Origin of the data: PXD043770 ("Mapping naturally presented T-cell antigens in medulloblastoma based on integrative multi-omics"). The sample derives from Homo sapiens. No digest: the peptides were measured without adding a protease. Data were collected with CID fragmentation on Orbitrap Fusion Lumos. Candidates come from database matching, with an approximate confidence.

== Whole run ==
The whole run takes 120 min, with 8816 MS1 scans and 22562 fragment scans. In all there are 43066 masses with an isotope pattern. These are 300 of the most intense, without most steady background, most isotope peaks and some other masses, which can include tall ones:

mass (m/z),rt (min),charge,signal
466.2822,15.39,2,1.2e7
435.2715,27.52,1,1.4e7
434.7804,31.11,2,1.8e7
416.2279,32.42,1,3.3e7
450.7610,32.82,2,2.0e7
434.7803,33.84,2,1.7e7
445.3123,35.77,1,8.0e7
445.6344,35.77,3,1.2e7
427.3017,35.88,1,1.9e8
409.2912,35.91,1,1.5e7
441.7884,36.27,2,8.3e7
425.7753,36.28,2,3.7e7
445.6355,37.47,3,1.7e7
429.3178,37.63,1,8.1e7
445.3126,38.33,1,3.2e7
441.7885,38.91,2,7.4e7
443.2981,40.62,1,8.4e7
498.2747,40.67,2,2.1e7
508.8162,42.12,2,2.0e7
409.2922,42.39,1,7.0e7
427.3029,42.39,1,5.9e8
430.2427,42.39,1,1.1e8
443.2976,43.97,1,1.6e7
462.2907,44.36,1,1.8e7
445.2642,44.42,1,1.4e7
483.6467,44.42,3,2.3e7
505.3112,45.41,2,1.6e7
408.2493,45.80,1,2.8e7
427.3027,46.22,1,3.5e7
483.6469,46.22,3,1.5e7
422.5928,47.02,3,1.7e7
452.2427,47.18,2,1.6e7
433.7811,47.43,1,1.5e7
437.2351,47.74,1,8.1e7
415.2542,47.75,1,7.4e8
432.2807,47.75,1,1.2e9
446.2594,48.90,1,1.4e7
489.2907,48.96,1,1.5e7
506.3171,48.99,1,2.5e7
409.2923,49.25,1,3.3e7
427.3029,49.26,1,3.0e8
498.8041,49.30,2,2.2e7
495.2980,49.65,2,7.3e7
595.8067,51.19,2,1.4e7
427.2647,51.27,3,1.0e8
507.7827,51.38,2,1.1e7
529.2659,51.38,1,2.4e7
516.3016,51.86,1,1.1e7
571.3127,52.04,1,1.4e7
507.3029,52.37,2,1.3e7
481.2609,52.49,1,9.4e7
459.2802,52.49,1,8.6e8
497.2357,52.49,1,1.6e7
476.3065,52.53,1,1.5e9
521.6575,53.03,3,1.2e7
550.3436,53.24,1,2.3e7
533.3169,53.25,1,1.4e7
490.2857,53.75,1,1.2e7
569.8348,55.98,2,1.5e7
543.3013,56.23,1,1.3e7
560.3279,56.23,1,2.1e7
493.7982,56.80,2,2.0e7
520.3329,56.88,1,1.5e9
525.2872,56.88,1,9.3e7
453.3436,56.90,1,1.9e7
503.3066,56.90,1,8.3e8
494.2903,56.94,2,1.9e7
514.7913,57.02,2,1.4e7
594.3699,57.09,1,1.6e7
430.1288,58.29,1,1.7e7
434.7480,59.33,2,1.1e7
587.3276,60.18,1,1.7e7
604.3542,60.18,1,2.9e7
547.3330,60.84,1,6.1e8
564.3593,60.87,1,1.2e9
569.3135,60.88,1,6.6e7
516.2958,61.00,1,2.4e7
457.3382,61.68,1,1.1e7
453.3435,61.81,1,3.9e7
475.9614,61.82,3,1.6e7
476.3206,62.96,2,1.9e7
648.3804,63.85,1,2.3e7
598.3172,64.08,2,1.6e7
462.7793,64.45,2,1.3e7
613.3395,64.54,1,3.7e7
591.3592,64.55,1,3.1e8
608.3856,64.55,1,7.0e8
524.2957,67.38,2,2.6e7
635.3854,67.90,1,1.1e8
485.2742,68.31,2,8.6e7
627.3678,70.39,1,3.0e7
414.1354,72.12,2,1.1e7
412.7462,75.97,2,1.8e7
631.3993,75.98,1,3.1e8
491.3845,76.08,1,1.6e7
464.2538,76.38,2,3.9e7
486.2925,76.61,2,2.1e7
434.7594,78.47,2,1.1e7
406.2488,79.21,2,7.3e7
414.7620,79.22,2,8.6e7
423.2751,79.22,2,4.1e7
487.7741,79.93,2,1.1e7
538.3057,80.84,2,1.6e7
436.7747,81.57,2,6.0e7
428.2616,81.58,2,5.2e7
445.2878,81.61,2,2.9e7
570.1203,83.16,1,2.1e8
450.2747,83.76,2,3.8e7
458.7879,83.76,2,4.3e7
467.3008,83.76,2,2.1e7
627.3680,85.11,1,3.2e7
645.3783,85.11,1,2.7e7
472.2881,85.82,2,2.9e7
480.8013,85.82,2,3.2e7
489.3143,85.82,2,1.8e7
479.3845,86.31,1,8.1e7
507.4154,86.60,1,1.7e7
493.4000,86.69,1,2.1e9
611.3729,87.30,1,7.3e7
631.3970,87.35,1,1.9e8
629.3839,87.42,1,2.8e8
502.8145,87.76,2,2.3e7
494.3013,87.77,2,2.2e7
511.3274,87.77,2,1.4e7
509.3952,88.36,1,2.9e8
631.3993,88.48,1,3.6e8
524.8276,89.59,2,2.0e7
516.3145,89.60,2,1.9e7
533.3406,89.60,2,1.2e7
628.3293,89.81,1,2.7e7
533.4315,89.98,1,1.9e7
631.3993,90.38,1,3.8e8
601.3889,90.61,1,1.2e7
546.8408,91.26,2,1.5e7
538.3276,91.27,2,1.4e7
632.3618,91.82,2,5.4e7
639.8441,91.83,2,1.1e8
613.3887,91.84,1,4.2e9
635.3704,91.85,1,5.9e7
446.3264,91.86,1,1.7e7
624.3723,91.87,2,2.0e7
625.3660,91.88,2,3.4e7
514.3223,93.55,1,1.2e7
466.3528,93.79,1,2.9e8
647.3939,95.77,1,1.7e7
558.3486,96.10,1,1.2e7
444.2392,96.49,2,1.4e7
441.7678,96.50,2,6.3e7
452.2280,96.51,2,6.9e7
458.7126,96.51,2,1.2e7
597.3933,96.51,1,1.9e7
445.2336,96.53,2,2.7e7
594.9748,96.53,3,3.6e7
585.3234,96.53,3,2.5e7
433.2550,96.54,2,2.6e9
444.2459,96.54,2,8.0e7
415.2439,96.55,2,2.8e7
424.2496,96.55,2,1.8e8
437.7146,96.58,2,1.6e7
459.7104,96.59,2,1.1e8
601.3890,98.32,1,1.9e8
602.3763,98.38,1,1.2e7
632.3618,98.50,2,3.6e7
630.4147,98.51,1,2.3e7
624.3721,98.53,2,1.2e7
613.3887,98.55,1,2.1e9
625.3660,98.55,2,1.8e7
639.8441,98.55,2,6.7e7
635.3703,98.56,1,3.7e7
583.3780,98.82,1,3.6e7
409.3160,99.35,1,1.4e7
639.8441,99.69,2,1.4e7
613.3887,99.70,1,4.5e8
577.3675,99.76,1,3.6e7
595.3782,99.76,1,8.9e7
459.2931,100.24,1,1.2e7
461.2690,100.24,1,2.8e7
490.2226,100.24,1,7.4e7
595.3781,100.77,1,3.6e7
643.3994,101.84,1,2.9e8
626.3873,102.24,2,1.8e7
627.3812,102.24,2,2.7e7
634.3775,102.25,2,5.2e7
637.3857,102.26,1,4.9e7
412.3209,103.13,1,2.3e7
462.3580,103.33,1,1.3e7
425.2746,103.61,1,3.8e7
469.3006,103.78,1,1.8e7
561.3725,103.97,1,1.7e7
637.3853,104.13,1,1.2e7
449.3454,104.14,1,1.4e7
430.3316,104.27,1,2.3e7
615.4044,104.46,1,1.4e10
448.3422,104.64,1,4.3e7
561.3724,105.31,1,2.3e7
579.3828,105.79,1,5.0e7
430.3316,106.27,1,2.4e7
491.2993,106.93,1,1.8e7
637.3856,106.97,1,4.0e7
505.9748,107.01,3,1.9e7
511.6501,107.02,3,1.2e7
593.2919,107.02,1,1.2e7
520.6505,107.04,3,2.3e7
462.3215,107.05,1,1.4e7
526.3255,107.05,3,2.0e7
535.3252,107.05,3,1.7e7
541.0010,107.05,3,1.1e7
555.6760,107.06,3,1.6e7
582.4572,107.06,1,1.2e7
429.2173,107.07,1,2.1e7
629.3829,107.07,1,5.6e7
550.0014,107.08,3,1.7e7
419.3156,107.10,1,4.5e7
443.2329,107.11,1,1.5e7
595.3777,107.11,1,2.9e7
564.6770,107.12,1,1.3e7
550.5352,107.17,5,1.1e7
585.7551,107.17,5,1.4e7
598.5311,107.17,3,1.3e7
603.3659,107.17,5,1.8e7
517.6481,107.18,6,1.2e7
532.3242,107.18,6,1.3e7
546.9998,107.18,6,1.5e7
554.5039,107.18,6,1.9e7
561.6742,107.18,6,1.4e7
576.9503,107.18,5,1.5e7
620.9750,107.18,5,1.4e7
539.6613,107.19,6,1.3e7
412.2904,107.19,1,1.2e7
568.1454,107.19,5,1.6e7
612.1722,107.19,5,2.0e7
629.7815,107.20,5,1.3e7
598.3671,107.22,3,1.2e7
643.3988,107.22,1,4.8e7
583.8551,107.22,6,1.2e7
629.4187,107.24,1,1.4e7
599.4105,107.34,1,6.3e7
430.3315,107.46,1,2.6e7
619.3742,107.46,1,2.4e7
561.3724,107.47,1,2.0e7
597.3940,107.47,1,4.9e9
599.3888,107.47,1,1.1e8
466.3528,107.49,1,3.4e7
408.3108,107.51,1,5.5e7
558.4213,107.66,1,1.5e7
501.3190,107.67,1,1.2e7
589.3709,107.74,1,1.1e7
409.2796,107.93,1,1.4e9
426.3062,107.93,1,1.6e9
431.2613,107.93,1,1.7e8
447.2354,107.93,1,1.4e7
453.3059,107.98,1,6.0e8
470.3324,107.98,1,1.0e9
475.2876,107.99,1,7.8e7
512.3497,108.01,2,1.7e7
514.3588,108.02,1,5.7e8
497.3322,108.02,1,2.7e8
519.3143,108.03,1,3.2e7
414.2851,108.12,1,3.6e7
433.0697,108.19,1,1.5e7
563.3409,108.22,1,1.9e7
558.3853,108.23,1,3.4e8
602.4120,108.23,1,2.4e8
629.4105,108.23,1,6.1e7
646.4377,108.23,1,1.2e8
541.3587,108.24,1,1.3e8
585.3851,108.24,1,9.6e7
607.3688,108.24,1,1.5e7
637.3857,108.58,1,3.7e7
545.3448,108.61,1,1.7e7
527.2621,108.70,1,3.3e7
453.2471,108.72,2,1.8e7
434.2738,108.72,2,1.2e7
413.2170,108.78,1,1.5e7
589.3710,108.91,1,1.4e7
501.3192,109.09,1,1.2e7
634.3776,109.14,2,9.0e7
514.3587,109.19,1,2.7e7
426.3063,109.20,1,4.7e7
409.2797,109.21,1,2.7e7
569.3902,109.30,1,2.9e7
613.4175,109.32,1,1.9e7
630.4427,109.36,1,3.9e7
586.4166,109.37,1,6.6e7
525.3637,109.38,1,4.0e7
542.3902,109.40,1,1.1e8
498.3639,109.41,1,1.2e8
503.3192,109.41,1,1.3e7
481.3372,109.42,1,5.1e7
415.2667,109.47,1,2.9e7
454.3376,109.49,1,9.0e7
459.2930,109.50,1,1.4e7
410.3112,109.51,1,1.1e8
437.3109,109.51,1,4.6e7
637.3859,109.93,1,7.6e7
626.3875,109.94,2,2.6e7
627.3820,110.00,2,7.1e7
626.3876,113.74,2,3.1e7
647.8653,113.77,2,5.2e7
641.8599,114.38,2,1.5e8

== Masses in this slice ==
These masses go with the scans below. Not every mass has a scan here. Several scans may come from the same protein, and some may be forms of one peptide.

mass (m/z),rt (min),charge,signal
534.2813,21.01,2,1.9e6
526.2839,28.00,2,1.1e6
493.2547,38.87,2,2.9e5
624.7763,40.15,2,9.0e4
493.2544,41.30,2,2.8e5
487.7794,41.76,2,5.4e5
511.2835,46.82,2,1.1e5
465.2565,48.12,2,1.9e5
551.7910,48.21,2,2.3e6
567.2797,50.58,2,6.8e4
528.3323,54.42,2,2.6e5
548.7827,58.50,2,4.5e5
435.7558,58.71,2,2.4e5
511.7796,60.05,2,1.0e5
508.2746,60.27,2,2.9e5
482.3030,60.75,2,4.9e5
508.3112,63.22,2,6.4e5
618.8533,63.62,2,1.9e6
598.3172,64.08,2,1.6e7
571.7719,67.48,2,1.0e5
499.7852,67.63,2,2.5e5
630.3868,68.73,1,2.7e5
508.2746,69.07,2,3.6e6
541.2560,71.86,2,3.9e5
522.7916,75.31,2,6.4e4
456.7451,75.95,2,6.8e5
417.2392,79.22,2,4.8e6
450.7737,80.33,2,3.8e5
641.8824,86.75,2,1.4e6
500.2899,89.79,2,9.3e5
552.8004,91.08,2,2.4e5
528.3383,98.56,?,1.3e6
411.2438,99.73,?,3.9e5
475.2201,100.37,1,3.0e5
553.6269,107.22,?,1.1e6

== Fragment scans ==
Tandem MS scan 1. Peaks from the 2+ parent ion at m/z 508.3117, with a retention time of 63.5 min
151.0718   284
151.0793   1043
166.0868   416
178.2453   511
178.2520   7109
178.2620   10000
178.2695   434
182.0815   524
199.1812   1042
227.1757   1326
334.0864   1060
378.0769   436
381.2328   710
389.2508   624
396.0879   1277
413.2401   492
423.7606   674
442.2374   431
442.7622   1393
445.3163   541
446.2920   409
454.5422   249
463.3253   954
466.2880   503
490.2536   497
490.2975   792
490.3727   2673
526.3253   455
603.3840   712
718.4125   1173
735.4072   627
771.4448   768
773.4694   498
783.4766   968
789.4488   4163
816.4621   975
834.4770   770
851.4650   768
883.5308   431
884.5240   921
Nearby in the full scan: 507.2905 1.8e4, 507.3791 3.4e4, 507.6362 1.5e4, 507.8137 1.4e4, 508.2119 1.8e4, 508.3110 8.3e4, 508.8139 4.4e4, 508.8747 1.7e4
Explained peaks:
m/z 789.4488: y7
m/z 442.7622: b8++
m/z 227.1757: b2
m/z 718.4125: y6
m/z 199.1812: a2
m/z 783.4766: b7
m/z 884.5240: b8
m/z 490.2975: y4
m/z 771.4448: y7-H2O
m/z 603.3840: y5
m/z 389.2508: y3
m/z 413.2401: b4
m/z 526.3253: b5
Rank 1: LLADLTRTL
Certainty: confident

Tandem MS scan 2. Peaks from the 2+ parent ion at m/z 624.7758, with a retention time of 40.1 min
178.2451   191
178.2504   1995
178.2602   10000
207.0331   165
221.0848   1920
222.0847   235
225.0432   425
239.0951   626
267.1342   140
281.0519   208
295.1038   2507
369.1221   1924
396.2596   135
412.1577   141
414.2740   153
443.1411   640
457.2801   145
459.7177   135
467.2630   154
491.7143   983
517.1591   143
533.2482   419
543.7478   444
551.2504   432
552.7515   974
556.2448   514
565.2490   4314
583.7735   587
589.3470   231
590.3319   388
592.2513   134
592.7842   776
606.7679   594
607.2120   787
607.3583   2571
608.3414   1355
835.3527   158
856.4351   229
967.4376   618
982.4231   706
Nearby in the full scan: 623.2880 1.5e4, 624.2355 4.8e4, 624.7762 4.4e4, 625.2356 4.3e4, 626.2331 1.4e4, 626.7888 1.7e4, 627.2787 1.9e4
Explained peaks: none made
Rank 1: not identified

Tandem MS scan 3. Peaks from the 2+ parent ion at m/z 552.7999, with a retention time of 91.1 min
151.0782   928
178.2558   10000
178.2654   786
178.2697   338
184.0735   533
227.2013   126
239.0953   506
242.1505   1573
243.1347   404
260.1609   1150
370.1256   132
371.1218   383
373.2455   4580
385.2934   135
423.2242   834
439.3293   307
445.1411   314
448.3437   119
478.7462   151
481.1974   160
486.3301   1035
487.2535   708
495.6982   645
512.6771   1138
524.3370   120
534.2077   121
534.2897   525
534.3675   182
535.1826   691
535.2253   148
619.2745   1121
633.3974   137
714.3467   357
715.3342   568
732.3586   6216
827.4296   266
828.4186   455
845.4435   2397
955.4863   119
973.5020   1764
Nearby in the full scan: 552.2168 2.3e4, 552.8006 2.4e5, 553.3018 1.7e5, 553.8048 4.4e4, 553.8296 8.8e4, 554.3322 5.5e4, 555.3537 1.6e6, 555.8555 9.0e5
Explained peaks:
m/z 732.3586: b6
m/z 373.2455: y3
m/z 845.4435: b7
m/z 973.5020: b8
m/z 242.1505: y2-H2O
m/z 260.1609: y2
m/z 619.2745: b5
m/z 486.3301: y4
m/z 715.3342: b6-NH3
m/z 828.4186: b7-NH3
m/z 243.1347: b2
m/z 714.3467: b6-H2O
m/z 827.4296: b7-H2O
m/z 633.3974: y5
m/z 955.4863: b8-H2O
Rank 1: ELNDFIIQL
Certainty: possible
Close rivals: NDEIFLIQL [possible]; DELFNIIQL [unlikely]
The fragments do not clearly separate these candidates.

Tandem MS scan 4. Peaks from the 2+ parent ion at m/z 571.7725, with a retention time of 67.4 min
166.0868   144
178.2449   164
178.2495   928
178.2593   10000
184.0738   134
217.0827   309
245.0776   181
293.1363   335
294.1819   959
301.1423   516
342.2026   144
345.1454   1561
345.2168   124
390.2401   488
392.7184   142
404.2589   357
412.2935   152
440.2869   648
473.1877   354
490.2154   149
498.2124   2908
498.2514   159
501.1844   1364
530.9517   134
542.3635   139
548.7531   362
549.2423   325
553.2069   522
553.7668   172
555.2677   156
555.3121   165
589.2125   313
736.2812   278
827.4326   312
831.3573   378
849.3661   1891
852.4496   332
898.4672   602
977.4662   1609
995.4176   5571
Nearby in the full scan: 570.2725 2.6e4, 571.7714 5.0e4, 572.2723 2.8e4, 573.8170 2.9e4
Explained peaks:
m/z 849.3661: b8
m/z 977.4662: b9
m/z 294.1819: y2
m/z 898.4672: y8
m/z 390.2401: y3-NH3
m/z 831.3573: b8-H2O
m/z 589.2125: b6
m/z 827.4326: y7
m/z 217.0827: a2
m/z 736.2812: b7
m/z 245.0776: b2
m/z 166.0868: y1
Rank 1: DEADSAFLKF
Certainty: confident

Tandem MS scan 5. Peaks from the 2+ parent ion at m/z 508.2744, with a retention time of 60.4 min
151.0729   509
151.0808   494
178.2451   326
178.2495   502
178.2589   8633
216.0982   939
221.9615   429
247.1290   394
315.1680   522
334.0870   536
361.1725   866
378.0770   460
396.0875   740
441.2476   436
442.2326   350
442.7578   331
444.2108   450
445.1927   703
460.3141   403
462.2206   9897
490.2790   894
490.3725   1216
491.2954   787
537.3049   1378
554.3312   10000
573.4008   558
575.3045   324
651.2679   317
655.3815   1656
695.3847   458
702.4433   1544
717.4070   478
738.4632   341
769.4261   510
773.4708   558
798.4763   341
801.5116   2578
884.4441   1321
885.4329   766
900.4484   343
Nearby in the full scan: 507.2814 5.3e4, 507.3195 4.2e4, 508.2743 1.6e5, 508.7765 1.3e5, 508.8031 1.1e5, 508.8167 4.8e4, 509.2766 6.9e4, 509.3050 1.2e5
Explained peaks:
m/z 554.3312: b5
m/z 462.2206: y4
m/z 655.3815: b6
m/z 537.3049: b5-NH3
m/z 884.4441: b8
m/z 361.1725: y3
m/z 445.1927: y4-NH3
m/z 769.4261: b7
m/z 444.2108: y4-H2O
m/z 441.2476: b4
m/z 247.1290: y2
m/z 575.3045: y5
Rank 1: VLNNITNDL
Certainty: confident
Probable co-eluting peptide: SQVEIKLSL/2 at m/z 508.80, with b2 216.0982, b3 315.1680, y4 460.3141, y5 573.4008, y6 702.4433, b7 798.4763, y7 801.5116

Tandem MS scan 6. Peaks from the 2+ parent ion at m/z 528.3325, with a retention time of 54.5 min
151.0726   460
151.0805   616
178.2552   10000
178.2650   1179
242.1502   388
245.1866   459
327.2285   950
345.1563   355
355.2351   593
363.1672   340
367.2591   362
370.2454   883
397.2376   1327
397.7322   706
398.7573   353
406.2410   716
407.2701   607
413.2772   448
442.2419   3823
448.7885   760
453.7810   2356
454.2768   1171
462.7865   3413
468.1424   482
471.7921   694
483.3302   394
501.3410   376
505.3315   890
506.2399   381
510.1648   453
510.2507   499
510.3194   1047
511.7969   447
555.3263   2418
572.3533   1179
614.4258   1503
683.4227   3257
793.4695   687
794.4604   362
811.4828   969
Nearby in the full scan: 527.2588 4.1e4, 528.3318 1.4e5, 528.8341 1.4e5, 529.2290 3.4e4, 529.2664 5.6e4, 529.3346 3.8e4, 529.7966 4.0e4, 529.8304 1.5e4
Explained peaks:
m/z 442.2419: b4
m/z 462.7865: b8++
m/z 683.4227: b6
m/z 555.3263: b5
m/z 453.7810: b8-H2O++
m/z 614.4258: y5
m/z 397.2376: b7-H2O++
m/z 454.2768: b8-NH3++
m/z 811.4828: b7
m/z 370.2454: internal IKQ
m/z 406.2410: b7++
m/z 397.7322: b7-NH3++
m/z 793.4695: b7-H2O
m/z 355.2351: y3-H2O
m/z 245.1866: y2
m/z 483.3302: y4-H2O
m/z 242.1502: internal QL
m/z 501.3410: y4
m/z 794.4604: b7-NH3
Rank 1: GRIDIKQLI
Certainty: confident

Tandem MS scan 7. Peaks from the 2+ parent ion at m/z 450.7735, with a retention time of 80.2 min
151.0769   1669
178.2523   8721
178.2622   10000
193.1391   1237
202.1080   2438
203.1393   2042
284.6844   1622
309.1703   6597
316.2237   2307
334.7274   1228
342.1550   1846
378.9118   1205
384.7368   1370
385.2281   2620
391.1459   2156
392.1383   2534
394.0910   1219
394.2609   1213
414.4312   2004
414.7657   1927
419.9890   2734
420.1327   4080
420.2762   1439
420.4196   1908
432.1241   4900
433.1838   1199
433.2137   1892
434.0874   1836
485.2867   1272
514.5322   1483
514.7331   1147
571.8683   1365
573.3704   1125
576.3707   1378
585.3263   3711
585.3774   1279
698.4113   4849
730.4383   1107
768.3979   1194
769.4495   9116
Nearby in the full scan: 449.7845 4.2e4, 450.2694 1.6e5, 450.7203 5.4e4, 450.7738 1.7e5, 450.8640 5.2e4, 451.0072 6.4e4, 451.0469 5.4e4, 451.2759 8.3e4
Explained peaks:
m/z 769.4495: b8
m/z 698.4113: b7
m/z 585.3263: b6
m/z 316.2237: y3
m/z 203.1393: y2
m/z 730.4383: y7
Rank 1: AVVDSILAI
Certainty: confident

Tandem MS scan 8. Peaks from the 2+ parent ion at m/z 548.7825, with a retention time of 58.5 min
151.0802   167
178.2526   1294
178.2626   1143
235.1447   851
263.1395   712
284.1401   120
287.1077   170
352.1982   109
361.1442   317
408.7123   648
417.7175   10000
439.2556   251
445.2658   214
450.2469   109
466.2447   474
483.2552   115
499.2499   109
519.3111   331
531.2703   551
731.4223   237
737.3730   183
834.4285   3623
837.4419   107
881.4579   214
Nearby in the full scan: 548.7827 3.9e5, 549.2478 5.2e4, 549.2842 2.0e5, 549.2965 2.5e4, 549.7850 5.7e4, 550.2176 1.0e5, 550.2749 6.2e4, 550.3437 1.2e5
Explained peaks:
m/z 417.7175: y6++
m/z 834.4285: y6
m/z 235.1447: a2
m/z 263.1395: b2
m/z 408.7123: y6-H2O++
m/z 466.2447: b7++
m/z 737.3730: y5
m/z 284.1401: internal PW
m/z 450.2469: y3
m/z 499.2499: y7++
Rank 1: VYPWTQRF
Certainty: confident

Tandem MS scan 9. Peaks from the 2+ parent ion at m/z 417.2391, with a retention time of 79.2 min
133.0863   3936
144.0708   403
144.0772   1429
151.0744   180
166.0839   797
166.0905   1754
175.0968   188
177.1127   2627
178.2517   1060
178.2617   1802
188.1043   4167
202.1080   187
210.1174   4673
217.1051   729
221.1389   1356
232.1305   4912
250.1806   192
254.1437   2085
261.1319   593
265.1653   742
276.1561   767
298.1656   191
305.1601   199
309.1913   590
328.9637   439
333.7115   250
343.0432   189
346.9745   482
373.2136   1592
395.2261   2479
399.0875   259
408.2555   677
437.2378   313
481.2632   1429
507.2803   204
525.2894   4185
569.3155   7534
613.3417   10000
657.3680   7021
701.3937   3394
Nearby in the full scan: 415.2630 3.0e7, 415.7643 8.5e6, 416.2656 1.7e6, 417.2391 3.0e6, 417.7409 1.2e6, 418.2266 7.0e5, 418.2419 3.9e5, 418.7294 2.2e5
Explained peaks: none made
Rank 1: unknown

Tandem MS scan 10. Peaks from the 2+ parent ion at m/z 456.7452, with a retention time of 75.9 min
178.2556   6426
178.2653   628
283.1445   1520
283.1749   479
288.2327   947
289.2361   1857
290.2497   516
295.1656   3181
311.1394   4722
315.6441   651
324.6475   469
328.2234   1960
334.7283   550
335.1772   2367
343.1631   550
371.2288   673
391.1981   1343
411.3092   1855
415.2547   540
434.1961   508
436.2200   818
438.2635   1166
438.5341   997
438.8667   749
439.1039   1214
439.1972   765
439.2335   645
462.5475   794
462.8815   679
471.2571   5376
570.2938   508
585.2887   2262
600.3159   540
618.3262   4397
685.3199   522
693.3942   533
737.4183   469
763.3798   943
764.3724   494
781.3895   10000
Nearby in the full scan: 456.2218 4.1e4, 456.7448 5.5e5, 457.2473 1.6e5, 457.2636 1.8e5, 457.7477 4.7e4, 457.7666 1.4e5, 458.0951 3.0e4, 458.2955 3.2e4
Explained peaks:
m/z 781.3895: b6
m/z 471.2571: b4
m/z 311.1394: internal FY
m/z 618.3262: b5
m/z 295.1656: y2
m/z 283.1445: internal FY-CO
m/z 391.1981: b6++
m/z 763.3798: b6-H2O
m/z 600.3159: b5-H2O
Rank 1: NKDLFYI
Certainty: unlikely
Close rivals: TQLGAFYI [unlikely]
The fragments do not clearly separate these candidates.

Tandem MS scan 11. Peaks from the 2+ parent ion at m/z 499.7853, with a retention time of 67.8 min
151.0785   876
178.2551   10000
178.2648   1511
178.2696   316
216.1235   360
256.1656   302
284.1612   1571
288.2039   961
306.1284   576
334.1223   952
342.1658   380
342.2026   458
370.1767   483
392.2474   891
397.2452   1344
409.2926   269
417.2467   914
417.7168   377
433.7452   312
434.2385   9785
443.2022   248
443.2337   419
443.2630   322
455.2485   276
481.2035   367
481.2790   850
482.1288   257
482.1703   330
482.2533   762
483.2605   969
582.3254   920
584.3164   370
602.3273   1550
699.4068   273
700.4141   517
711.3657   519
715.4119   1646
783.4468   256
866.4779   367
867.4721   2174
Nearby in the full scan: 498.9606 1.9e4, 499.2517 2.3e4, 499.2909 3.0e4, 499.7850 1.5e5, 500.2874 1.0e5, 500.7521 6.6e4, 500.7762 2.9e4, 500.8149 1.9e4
Explained peaks:
m/z 434.2385: b8++
m/z 867.4721: b8
m/z 715.4119: y6
m/z 284.1612: b3
m/z 602.3273: y5
m/z 397.2452: b4
m/z 288.2039: y2
m/z 582.3254: b6
m/z 417.2467: y3
m/z 711.3657: b7
m/z 584.3164: y5-H2O
m/z 443.2630: y8++
m/z 256.1656: a3
Rank 1: [+42.0106]-AAVLNAERL
Certainty: confident

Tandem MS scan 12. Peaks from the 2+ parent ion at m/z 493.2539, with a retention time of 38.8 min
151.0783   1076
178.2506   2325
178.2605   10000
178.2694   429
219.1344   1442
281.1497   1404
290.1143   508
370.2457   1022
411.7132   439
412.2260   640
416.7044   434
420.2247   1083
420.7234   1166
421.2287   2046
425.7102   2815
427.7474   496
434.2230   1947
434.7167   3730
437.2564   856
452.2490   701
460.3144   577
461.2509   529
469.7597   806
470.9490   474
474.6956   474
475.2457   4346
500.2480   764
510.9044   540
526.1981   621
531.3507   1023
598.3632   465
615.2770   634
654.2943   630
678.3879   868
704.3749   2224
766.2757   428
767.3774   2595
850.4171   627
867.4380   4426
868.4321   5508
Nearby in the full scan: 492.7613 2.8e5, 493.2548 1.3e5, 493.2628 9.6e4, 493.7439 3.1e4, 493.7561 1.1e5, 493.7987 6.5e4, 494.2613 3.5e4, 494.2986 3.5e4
Explained peaks:
m/z 868.4321: b8
m/z 434.7167: b8++
m/z 425.7102: b8-H2O++
m/z 767.3774: b7
m/z 421.2287: y7++
m/z 219.1344: y2
m/z 531.3507: y5
m/z 678.3879: y6
m/z 412.2260: y7-H2O++
m/z 654.2943: b6
m/z 850.4171: b8-H2O
m/z 526.1981: b5
m/z 460.3144: y4
m/z 290.1143: b3-H2O
Rank 1: GSYM[+15.9949]AKLTV
Certainty: confident
Probable co-eluting peptide: KQLGGGYYV/2 at m/z 492.76, with y2 281.1497, b3 370.2457, y6 615.2770, b7 704.3749, b8 867.4380

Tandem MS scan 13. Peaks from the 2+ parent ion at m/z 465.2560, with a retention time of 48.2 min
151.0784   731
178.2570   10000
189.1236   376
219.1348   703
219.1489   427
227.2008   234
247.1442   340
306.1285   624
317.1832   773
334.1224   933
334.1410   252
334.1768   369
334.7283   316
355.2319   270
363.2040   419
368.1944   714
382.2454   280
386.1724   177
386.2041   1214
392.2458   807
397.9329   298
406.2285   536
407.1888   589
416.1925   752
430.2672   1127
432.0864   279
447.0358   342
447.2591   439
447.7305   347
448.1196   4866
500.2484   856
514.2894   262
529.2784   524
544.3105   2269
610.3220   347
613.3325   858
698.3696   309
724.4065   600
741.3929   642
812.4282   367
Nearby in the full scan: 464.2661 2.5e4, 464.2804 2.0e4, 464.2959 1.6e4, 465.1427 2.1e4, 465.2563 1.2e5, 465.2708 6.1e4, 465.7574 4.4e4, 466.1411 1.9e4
Explained peaks:
m/z 544.3105: y5
m/z 386.2041: b4
m/z 430.2672: y4
m/z 613.3325: b6
m/z 500.2484: b5
m/z 317.1832: y3
m/z 368.1944: b4-H2O
m/z 741.3929: b7
m/z 189.1236: y2
m/z 812.4282: b8
Rank 1: GQTVNLQAV
Certainty: confident

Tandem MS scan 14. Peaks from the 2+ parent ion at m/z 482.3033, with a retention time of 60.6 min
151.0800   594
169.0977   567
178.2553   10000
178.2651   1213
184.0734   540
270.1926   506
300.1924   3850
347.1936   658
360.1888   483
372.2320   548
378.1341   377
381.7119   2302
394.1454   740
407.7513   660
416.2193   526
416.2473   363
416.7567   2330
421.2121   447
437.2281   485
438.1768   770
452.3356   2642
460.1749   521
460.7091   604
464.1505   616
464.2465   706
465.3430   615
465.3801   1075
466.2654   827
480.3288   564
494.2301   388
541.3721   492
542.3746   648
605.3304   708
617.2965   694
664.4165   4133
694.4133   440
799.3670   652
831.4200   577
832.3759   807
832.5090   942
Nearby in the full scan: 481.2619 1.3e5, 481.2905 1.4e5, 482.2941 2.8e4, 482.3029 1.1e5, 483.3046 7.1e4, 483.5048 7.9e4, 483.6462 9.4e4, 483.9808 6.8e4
Explained peaks:
m/z 664.4165: b6
m/z 300.1924: y3
m/z 452.3356: a4
m/z 416.7567: b8++
m/z 832.5090: b8
m/z 466.2654: y5-H2O
m/z 407.7513: b8-H2O++
m/z 480.3288: b4
m/z 372.2320: b7-H2O++
m/z 270.1926: b2
m/z 694.4133: y7
Rank 1: RLPLPSPAL
Certainty: confident

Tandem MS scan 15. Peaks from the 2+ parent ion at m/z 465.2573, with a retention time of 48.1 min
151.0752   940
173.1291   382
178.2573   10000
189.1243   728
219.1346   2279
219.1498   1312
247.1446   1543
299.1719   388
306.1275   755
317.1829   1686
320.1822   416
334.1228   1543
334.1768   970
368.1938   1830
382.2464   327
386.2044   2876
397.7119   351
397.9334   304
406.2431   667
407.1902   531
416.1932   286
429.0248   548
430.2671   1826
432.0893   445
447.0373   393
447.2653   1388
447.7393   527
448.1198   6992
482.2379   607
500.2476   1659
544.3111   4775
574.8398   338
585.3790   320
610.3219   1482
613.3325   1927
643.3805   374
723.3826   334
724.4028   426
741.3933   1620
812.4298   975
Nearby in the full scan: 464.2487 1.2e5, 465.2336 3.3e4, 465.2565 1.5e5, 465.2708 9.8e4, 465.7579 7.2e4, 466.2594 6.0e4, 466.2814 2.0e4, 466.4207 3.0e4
Same precursor as scan 13 and at about the same time. The peaks in common include that scan's b5, b6, b7, b8, y2, y3, y4 and y5.
Explained peaks:
m/z 544.3111: y5
m/z 386.2044: b4
m/z 613.3325: b6
m/z 368.1938: b4-H2O
m/z 430.2671: y4
m/z 317.1829: y3
m/z 500.2476: b5
m/z 741.3933: b7
m/z 812.4298: b8
m/z 189.1243: y2
m/z 482.2379: b5-H2O
m/z 299.1719: y3-H2O
m/z 643.3805: y6
m/z 723.3826: b7-H2O
Rank 1: GQTVNLQAV
Certainty: confident

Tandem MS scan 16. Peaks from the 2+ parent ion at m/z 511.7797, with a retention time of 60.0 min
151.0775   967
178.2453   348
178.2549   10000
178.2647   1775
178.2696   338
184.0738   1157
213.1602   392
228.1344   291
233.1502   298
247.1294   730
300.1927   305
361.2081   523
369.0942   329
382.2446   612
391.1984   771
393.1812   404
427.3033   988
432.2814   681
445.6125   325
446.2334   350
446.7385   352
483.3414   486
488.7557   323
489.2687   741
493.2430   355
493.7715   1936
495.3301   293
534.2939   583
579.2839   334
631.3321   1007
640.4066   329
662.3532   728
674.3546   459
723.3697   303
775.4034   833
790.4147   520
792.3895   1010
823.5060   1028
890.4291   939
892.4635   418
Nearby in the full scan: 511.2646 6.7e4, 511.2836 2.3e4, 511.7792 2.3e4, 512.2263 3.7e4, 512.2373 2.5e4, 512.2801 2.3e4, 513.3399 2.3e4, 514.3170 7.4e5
Explained peaks:
m/z 792.3895: y7-H2O
m/z 489.2687: y4
m/z 662.3532: b6
m/z 534.2939: b5
m/z 361.2081: y3
m/z 790.4147: b7
m/z 213.1602: b2
m/z 300.1927: b3
m/z 723.3697: y6
m/z 233.1502: y2
Rank 1: VLSSFQQTL
Certainty: confident

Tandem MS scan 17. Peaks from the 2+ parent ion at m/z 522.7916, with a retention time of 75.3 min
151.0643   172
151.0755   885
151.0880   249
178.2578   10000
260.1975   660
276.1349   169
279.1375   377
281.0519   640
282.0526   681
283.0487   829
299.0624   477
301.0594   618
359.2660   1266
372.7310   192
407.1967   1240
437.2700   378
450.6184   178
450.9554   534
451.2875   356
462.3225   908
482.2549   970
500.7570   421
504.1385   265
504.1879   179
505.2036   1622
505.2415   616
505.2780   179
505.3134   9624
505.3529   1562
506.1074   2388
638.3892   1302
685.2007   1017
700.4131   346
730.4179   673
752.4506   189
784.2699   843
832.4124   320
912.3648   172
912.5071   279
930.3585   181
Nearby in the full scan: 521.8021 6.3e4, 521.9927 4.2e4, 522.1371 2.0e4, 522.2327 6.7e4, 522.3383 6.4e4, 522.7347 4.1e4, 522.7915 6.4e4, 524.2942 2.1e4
Explained peaks:
m/z 638.3892: b6
m/z 407.1967: y3
m/z 730.4179: y6
m/z 279.1375: y2
Rank 1: SLNPLIQM[+15.9949]L
Certainty: probable

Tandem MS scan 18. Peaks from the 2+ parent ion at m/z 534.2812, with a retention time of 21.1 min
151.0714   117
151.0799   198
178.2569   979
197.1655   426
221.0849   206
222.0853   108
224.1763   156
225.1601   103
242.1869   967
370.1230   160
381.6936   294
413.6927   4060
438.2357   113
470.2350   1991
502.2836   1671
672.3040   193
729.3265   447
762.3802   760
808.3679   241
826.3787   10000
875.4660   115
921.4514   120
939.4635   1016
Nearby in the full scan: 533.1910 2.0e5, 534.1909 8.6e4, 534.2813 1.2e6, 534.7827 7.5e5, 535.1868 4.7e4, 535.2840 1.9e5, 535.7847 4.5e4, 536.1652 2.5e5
Explained peaks:
m/z 826.3787: y8
m/z 413.6927: y8++
m/z 470.2350: y9++
m/z 502.2836: parent-CH4SO++
m/z 939.4635: y9
m/z 242.1869: b2
m/z 762.3802: y8-CH4SO
m/z 729.3265: y7
m/z 381.6936: y8-CH4SO++
m/z 808.3679: y8-H2O
m/z 672.3040: y6
m/z 224.1763: b2-H2O
m/z 921.4514: b9
m/z 875.4660: y9-CH4SO
m/z 438.2357: y9-CH4SO++
m/z 225.1601: b2-NH3
Rank 1: KLPGGSYM[+15.9949]AK
Certainty: probable
Close rivals: KLPSYGM[+15.9949]QK [unlikely]
The fragments do not clearly separate these candidates.

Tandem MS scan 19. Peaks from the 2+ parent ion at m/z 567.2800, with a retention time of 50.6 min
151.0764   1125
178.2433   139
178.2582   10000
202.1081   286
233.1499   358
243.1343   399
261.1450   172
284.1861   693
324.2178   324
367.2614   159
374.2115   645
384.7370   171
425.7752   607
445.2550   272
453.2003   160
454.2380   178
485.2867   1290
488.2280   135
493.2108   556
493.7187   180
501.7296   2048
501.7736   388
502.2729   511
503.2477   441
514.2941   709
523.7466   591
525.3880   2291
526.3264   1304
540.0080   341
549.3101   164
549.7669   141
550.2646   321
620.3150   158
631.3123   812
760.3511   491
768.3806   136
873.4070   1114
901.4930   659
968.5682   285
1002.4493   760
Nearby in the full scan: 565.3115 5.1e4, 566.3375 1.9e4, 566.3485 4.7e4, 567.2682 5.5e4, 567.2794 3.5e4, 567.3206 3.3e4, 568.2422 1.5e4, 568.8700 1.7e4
Explained peaks:
m/z 873.4070: b7
m/z 631.3123: b5
m/z 1002.4493: b8
m/z 374.2115: b3
m/z 502.2729: b4
m/z 760.3511: y6
m/z 503.2477: y4
m/z 243.1343: y2-H2O
m/z 261.1450: y2
Rank 1: M[+15.9949]LIQENQEL
Certainty: confident

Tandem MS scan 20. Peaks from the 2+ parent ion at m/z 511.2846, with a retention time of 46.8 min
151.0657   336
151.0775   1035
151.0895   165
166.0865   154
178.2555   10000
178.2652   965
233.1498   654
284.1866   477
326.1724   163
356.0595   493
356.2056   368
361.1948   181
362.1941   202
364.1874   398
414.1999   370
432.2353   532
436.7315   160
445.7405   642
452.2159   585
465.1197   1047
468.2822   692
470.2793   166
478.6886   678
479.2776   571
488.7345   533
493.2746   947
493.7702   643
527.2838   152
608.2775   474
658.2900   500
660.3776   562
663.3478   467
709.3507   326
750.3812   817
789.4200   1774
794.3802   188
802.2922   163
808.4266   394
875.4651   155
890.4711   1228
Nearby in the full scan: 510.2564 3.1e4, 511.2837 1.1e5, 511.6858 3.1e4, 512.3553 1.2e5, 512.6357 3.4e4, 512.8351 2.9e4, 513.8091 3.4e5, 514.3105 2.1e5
Explained peaks:
m/z 789.4200: b7
m/z 890.4711: b8
m/z 233.1498: y2
m/z 445.7405: b8++
m/z 660.3776: b6
m/z 709.3507: y6
m/z 362.1941: y3
m/z 436.7315: b8-H2O++
m/z 875.4651: y8-H2O
Rank 1: KLASM[+15.9949]LETL
Certainty: confident

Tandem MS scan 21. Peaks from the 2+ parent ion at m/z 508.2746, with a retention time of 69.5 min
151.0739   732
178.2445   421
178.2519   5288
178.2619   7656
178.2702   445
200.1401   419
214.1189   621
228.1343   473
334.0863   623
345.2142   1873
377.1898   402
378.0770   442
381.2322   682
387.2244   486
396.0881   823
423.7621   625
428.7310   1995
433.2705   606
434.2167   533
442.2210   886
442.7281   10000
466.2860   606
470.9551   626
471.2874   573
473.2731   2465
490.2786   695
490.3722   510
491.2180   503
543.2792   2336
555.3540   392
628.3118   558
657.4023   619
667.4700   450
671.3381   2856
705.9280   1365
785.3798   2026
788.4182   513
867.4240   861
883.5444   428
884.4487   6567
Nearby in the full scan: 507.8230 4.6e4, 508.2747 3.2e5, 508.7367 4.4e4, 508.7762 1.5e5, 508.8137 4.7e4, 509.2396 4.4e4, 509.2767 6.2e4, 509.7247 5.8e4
Explained peaks:
m/z 884.4487: b8
m/z 671.3381: b6
m/z 473.2731: y4
m/z 543.2792: b5
m/z 785.3798: b7
m/z 345.2142: y3
m/z 867.4240: b8-NH3
m/z 788.4182: y7
m/z 228.1343: b2
m/z 200.1401: a2
Rank 1: NLSDIQNVL
Certainty: confident

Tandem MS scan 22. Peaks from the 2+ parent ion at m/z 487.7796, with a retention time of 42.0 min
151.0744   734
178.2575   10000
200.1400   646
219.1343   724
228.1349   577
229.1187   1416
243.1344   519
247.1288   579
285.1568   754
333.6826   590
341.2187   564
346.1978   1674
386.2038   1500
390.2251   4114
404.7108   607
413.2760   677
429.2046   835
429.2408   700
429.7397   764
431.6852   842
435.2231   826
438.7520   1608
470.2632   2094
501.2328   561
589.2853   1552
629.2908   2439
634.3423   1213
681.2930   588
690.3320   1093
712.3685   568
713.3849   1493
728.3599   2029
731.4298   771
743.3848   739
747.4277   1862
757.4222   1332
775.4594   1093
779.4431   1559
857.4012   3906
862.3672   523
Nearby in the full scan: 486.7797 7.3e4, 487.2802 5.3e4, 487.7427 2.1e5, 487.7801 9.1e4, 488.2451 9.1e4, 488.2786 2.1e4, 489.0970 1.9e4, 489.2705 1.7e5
Explained peaks:
m/z 470.2632: b4
m/z 747.4277: y7
m/z 634.3423: y6
m/z 219.1343: y2
m/z 200.1400: a2
m/z 228.1349: b2
m/z 341.2187: b3
Rank 1: NLIEKSASL
Certainty: likely
Probable co-eluting peptide: GQVTDQVEV/2 at m/z 487.74, with y2 247.1288, b3 285.1568, y3 346.1978, b4 386.2038, b5 501.2328, y5 589.2853, b6 629.2908, y6 690.3320, b7 728.3599, b8 857.4012

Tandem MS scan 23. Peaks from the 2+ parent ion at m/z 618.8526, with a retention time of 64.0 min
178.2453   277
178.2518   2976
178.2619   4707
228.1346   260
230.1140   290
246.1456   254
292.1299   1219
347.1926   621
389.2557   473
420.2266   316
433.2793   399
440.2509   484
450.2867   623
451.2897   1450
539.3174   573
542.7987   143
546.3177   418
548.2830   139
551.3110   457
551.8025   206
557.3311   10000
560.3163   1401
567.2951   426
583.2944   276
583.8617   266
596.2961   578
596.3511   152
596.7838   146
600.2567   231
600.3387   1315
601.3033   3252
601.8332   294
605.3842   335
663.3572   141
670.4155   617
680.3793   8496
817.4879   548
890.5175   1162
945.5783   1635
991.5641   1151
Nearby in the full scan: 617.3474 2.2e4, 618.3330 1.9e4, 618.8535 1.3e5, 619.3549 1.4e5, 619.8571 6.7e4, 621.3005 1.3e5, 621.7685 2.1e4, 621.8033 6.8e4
Explained peaks:
m/z 557.3311: y5
m/z 680.3793: b5
m/z 945.5783: y8
m/z 560.3163: b9++
m/z 292.1299: b2
m/z 890.5175: b7
m/z 991.5641: b8
m/z 347.1926: y3
m/z 670.4155: y6
m/z 539.3174: y5-H2O
m/z 817.4879: y7
m/z 440.2509: internal PLTQ
m/z 389.2557: internal KFL
m/z 551.3110: b9-H2O++
m/z 567.2951: b4
m/z 420.2266: b3
m/z 230.1140: internal TQ
m/z 228.1346: y2-H2O
m/z 246.1456: y2
m/z 551.8025: b9-NH3++
m/z 663.3572: b5-NH3
Rank 1: YQKFLPLTQV
Certainty: confident

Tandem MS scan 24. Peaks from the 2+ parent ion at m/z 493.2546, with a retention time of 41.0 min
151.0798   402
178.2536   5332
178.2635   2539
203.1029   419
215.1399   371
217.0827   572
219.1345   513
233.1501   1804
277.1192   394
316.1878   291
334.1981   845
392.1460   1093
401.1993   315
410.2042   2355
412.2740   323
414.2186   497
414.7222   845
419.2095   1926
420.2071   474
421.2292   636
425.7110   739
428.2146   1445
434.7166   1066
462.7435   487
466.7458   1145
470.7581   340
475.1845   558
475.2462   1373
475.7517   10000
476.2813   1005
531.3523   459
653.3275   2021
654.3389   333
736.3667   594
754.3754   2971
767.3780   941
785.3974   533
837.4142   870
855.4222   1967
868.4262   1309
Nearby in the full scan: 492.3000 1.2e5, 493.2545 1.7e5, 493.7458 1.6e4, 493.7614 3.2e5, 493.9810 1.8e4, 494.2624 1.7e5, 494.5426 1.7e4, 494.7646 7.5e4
Same precursor as scan 12, but 2 min later. Recurring here: scan 12's b7, b8, b8++, y2, y5 and y7++.
Explained peaks:
m/z 868.4262: b8
m/z 434.7166: b8++
m/z 767.3780: b7
m/z 425.7110: b8-H2O++
m/z 421.2292: y7++
m/z 219.1345: y2
m/z 531.3523: y5
Rank 1: GSYM[+15.9949]AKLTV
Certainty: probable
Probable co-eluting peptide: SLHDTVTTL/2 at m/z 493.76, with y2 233.1501, y3 334.1981, b6 653.3275, b7 754.3754, b8 855.4222

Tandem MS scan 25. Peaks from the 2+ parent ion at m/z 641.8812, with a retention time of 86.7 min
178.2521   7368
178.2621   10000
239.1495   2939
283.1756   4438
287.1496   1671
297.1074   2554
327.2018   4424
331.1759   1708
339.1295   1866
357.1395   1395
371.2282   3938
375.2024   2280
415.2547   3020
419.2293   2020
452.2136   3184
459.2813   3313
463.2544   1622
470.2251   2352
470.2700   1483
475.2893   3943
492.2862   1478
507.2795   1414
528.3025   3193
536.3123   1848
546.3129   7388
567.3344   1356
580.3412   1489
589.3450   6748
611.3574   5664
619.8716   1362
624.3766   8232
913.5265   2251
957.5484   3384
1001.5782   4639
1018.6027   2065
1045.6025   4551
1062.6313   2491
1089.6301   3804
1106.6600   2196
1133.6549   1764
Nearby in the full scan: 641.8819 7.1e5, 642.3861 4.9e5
Explained peaks: none made
Rank 1: unidentified

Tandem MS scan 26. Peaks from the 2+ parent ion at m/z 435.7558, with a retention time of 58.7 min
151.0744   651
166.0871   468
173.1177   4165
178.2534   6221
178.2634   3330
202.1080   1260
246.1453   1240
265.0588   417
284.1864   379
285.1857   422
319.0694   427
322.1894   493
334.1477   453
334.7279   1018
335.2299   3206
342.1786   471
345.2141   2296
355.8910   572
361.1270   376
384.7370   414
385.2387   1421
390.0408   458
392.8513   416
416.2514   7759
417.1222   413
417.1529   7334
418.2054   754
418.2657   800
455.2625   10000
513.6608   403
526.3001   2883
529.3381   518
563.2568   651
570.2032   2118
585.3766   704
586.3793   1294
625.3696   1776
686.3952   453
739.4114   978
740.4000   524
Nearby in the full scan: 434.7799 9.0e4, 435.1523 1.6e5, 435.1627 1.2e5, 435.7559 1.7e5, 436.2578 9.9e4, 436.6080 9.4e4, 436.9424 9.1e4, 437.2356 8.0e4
Explained peaks:
m/z 455.2625: b4
m/z 416.2514: y4
m/z 526.3001: b5
m/z 345.2141: y3
m/z 625.3696: b6
m/z 246.1453: y2
m/z 739.4114: b7
m/z 529.3381: y5
m/z 342.1786: b3
Rank 1: NQVLAVNI
Certainty: unlikely
Close rivals: AQAALAVNI [unlikely]; INNIAVAVG [unlikely]
The fragments do not clearly separate these candidates.

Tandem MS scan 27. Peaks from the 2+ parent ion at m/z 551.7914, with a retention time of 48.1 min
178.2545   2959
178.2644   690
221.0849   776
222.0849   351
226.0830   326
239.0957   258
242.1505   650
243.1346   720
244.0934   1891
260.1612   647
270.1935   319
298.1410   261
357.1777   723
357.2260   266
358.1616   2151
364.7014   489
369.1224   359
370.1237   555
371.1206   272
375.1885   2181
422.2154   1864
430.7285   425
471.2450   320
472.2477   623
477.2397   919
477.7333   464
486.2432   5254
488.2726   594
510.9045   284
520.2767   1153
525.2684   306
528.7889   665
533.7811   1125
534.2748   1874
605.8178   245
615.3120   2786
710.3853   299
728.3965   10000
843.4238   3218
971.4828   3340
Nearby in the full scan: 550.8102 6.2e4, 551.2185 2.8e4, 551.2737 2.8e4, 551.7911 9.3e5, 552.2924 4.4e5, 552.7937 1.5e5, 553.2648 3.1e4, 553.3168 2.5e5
Explained peaks:
m/z 728.3965: b6
m/z 486.2432: b8++
m/z 971.4828: b8
m/z 843.4238: b7
m/z 615.3120: b5
m/z 375.1885: y3
m/z 358.1616: y3-NH3
m/z 244.0934: internal DQ
m/z 422.2154: b7++
m/z 477.2397: b8-H2O++
m/z 357.1777: y3-H2O
m/z 243.1346: y2-NH3
m/z 242.1505: y2-H2O
m/z 260.1612: y2
m/z 488.2726: y4
m/z 364.7014: b6++
m/z 477.7333: b8-NH3++
m/z 471.2450: y4-NH3
m/z 270.1935: b2
m/z 710.3853: b6-H2O
m/z 357.2260: b3
Rank 1: RLSEEIDQL
Certainty: confident

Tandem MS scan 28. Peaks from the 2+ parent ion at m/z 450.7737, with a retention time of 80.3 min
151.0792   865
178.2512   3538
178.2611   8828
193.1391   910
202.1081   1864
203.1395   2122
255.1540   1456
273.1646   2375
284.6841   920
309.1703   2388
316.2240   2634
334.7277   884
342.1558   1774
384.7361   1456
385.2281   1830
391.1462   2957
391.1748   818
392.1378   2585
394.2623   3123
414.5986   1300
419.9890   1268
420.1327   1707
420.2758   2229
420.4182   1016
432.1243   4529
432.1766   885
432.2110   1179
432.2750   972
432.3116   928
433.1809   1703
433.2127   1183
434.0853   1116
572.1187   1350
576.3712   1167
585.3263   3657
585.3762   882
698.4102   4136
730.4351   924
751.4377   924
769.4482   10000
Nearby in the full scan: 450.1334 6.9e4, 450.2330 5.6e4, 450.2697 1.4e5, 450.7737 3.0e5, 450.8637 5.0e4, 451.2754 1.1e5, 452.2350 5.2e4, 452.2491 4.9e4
Same precursor as scan 7 and at about the same time. Shared peaks include scan 7's b6, b7, b8, y2, y3 and y7.
Explained peaks:
m/z 769.4482: b8
m/z 698.4102: b7
m/z 585.3263: b6
m/z 316.2240: y3
m/z 203.1395: y2
m/z 730.4351: y7
m/z 751.4377: b8-H2O
Rank 1: AVVDSILAI
Certainty: confident

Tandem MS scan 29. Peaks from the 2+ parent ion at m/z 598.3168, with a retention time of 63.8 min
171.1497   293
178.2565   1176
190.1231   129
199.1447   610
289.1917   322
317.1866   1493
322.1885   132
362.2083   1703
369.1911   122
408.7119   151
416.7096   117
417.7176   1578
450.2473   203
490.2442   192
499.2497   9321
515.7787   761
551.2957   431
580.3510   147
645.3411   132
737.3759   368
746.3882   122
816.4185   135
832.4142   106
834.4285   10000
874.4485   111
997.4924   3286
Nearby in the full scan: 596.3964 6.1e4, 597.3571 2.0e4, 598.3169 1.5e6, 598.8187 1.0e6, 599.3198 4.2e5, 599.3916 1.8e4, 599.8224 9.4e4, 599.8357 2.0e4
Relative to scan 8, this peptide measures about 99.07 Da heavier. The peaks in common include that scan's y3, y5, y6, y6++ and y7++. Moved by the same mass, divided by the ion's charge: scan 8's b2 to 362.2083 (b3 here), b7++ to 515.7787 (b8++ here).
Explained peaks:
m/z 834.4285: y6
m/z 499.2497: y7++
m/z 997.4924: y7
m/z 362.2083: b3
m/z 417.7176: y6++
m/z 515.7787: b8++
m/z 199.1447: b2
m/z 551.2957: y4
m/z 737.3759: y5
m/z 171.1497: a2
m/z 450.2473: y3
m/z 490.2442: y7-H2O++
m/z 408.7119: y6-H2O++
m/z 816.4185: y6-H2O
m/z 322.1885: y2
m/z 645.3411: b5
m/z 746.3882: b6
m/z 369.1911: y5++
m/z 874.4485: b7
Rank 1: VVYPWTQRF
Certainty: confident

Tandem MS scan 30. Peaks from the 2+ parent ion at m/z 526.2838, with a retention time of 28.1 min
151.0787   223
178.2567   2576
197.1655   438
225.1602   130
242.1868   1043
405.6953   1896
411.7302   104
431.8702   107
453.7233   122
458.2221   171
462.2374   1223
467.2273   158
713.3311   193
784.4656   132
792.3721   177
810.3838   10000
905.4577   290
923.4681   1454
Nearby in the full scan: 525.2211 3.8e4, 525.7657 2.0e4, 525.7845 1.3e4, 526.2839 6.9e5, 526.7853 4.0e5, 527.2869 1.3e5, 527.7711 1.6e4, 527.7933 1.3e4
Explained peaks:
m/z 810.3838: y7
m/z 405.6953: y7++
m/z 923.4681: y8
m/z 462.2374: y8++
m/z 242.1868: b2
m/z 905.4577: b8
m/z 713.3311: y6
m/z 792.3721: y7-H2O
m/z 225.1602: b2-NH3
m/z 453.7233: y8-NH3++
Rank 1: KLPSYGMQK
Certainty: possible
Close rivals: KLPGGSYMAK [possible]
The fragments do not clearly separate these candidates.

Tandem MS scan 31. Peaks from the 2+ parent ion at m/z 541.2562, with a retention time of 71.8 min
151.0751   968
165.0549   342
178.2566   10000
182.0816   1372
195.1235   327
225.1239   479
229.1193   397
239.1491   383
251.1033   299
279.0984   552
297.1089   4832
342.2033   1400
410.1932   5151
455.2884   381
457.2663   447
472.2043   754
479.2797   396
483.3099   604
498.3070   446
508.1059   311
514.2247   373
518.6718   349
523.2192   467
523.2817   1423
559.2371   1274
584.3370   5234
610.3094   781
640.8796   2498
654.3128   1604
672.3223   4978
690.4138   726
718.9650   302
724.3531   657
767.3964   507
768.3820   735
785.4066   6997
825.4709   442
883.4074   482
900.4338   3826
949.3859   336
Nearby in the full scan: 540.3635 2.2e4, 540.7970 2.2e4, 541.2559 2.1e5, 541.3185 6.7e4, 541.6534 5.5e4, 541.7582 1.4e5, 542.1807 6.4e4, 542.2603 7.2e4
Explained peaks:
m/z 785.4066: b7
m/z 410.1932: y3
m/z 672.3223: b6
m/z 297.1089: y2
m/z 900.4338: b8
m/z 654.3128: b6-H2O
m/z 523.2817: y4
m/z 342.2033: internal IID
m/z 182.0816: y1
m/z 559.2371: b5
m/z 610.3094: y5
m/z 472.2043: b4
m/z 768.3820: b7-NH3
m/z 724.3531: y6
m/z 279.0984: y2-H2O
m/z 767.3964: b7-H2O
m/z 883.4074: b8-NH3
m/z 229.1193: internal ID
Rank 1: DEINSIIDY
Certainty: confident

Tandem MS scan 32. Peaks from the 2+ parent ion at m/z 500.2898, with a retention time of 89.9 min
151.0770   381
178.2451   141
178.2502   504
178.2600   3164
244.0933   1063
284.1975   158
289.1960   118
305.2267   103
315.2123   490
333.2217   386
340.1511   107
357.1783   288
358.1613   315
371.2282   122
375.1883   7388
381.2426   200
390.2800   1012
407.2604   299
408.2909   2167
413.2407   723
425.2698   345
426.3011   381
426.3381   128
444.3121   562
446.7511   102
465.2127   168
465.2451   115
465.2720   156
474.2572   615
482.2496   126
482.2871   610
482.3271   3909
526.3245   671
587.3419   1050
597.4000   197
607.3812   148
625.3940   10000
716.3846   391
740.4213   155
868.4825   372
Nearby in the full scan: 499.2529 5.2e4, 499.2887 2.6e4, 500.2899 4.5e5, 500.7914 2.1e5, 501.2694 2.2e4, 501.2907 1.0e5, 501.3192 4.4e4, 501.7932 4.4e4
Explained peaks:
m/z 625.3940: b6
m/z 375.1883: y3
m/z 244.0933: internal DQ
m/z 587.3419: y5
m/z 413.2407: b4
m/z 526.3245: b5
m/z 474.2572: y4
m/z 716.3846: y6
m/z 868.4825: b8
m/z 358.1613: y3-NH3
m/z 357.1783: y3-H2O
m/z 597.4000: a6
m/z 284.1975: b3
m/z 740.4213: b7
m/z 607.3812: b6-H2O
Rank 1: GLIELVDQL
Certainty: confident

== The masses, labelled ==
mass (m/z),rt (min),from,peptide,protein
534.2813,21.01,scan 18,KLPGGSYM[+15.9949]AK,HLA-DRB5
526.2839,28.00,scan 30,KLPSYGMQK (only a guess),-
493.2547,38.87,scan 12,GSYM[+15.9949]AKLTV,HLA-DRB5
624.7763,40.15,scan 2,not assigned,-
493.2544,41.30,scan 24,GSYM[+15.9949]AKLTV,HLA-DRB5
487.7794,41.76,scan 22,NLIEKSASL (uncertain),"SOAT1, if the peptide is right"
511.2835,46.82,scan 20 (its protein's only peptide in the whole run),KLASM[+15.9949]LETL,CAVIN3 (rests on one peptide)
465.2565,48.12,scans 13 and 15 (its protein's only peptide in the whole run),GQTVNLQAV,POLR1A (rests on one peptide)
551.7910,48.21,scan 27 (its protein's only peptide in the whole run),RLSEEIDQL,TRIOBP (rests on one peptide)
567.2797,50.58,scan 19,M[+15.9949]LIQENQEL,WTAP
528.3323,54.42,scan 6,GRIDIKQLI,SOAT1
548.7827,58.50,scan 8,VYPWTQRF,HBB (or a close relative)
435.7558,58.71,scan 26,NQVLAVNI (only a guess),-
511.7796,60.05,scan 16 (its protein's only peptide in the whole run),VLSSFQQTL,SCYL3 (rests on one peptide)
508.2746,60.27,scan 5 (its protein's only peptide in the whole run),VLNNITNDL,MSR1 (rests on one peptide)
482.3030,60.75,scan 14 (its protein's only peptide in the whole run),RLPLPSPAL,IRF2BP1 (rests on one peptide)
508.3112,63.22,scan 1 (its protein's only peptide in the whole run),LLADLTRTL,DCLK1 (rests on one peptide)
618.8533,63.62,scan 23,YQKFLPLTQV,DCTN5
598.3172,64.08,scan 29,VVYPWTQRF,HBB (or a close relative)
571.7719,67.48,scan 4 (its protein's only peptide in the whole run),DEADSAFLKF,ARHGEF18 (rests on one peptide)
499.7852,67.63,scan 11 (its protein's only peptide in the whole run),[+42.0106]-AAVLNAERL,ACBD3 (rests on one peptide)
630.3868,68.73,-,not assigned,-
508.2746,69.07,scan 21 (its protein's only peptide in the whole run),NLSDIQNVL,ZEB1 (rests on one peptide)
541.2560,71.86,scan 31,DEINSIIDY,LAMA2
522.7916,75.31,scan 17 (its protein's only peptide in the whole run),SLNPLIQM[+15.9949]L,HERC6 (rests on one peptide)
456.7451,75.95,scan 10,NKDLFYI (only a guess),-
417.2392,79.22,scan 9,not assigned,-
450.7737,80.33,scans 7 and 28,AVVDSILAI,CCT6A
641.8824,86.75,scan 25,not assigned,-
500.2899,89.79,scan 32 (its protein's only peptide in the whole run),GLIELVDQL,IFT20 (rests on one peptide)
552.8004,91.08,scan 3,ELNDFIIQL (only a guess),"WTAP, if the peptide is right"
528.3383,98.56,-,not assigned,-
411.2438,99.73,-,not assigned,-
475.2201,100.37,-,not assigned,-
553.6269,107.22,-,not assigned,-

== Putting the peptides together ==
- Scans 8 and 29: 2 peptides of Hemoglobin subunit beta (HBB, P68871). These scans cover residues 34-42 of its 147 residues. Each could also come from a close relative.
- Scans 12, 18 and 24: 2 peptides of HLA class II histocompatibility antigen, DR beta 5 chain (HLA-DRB5, Q30154). These scans cover residues 5-17 of its 266 residues.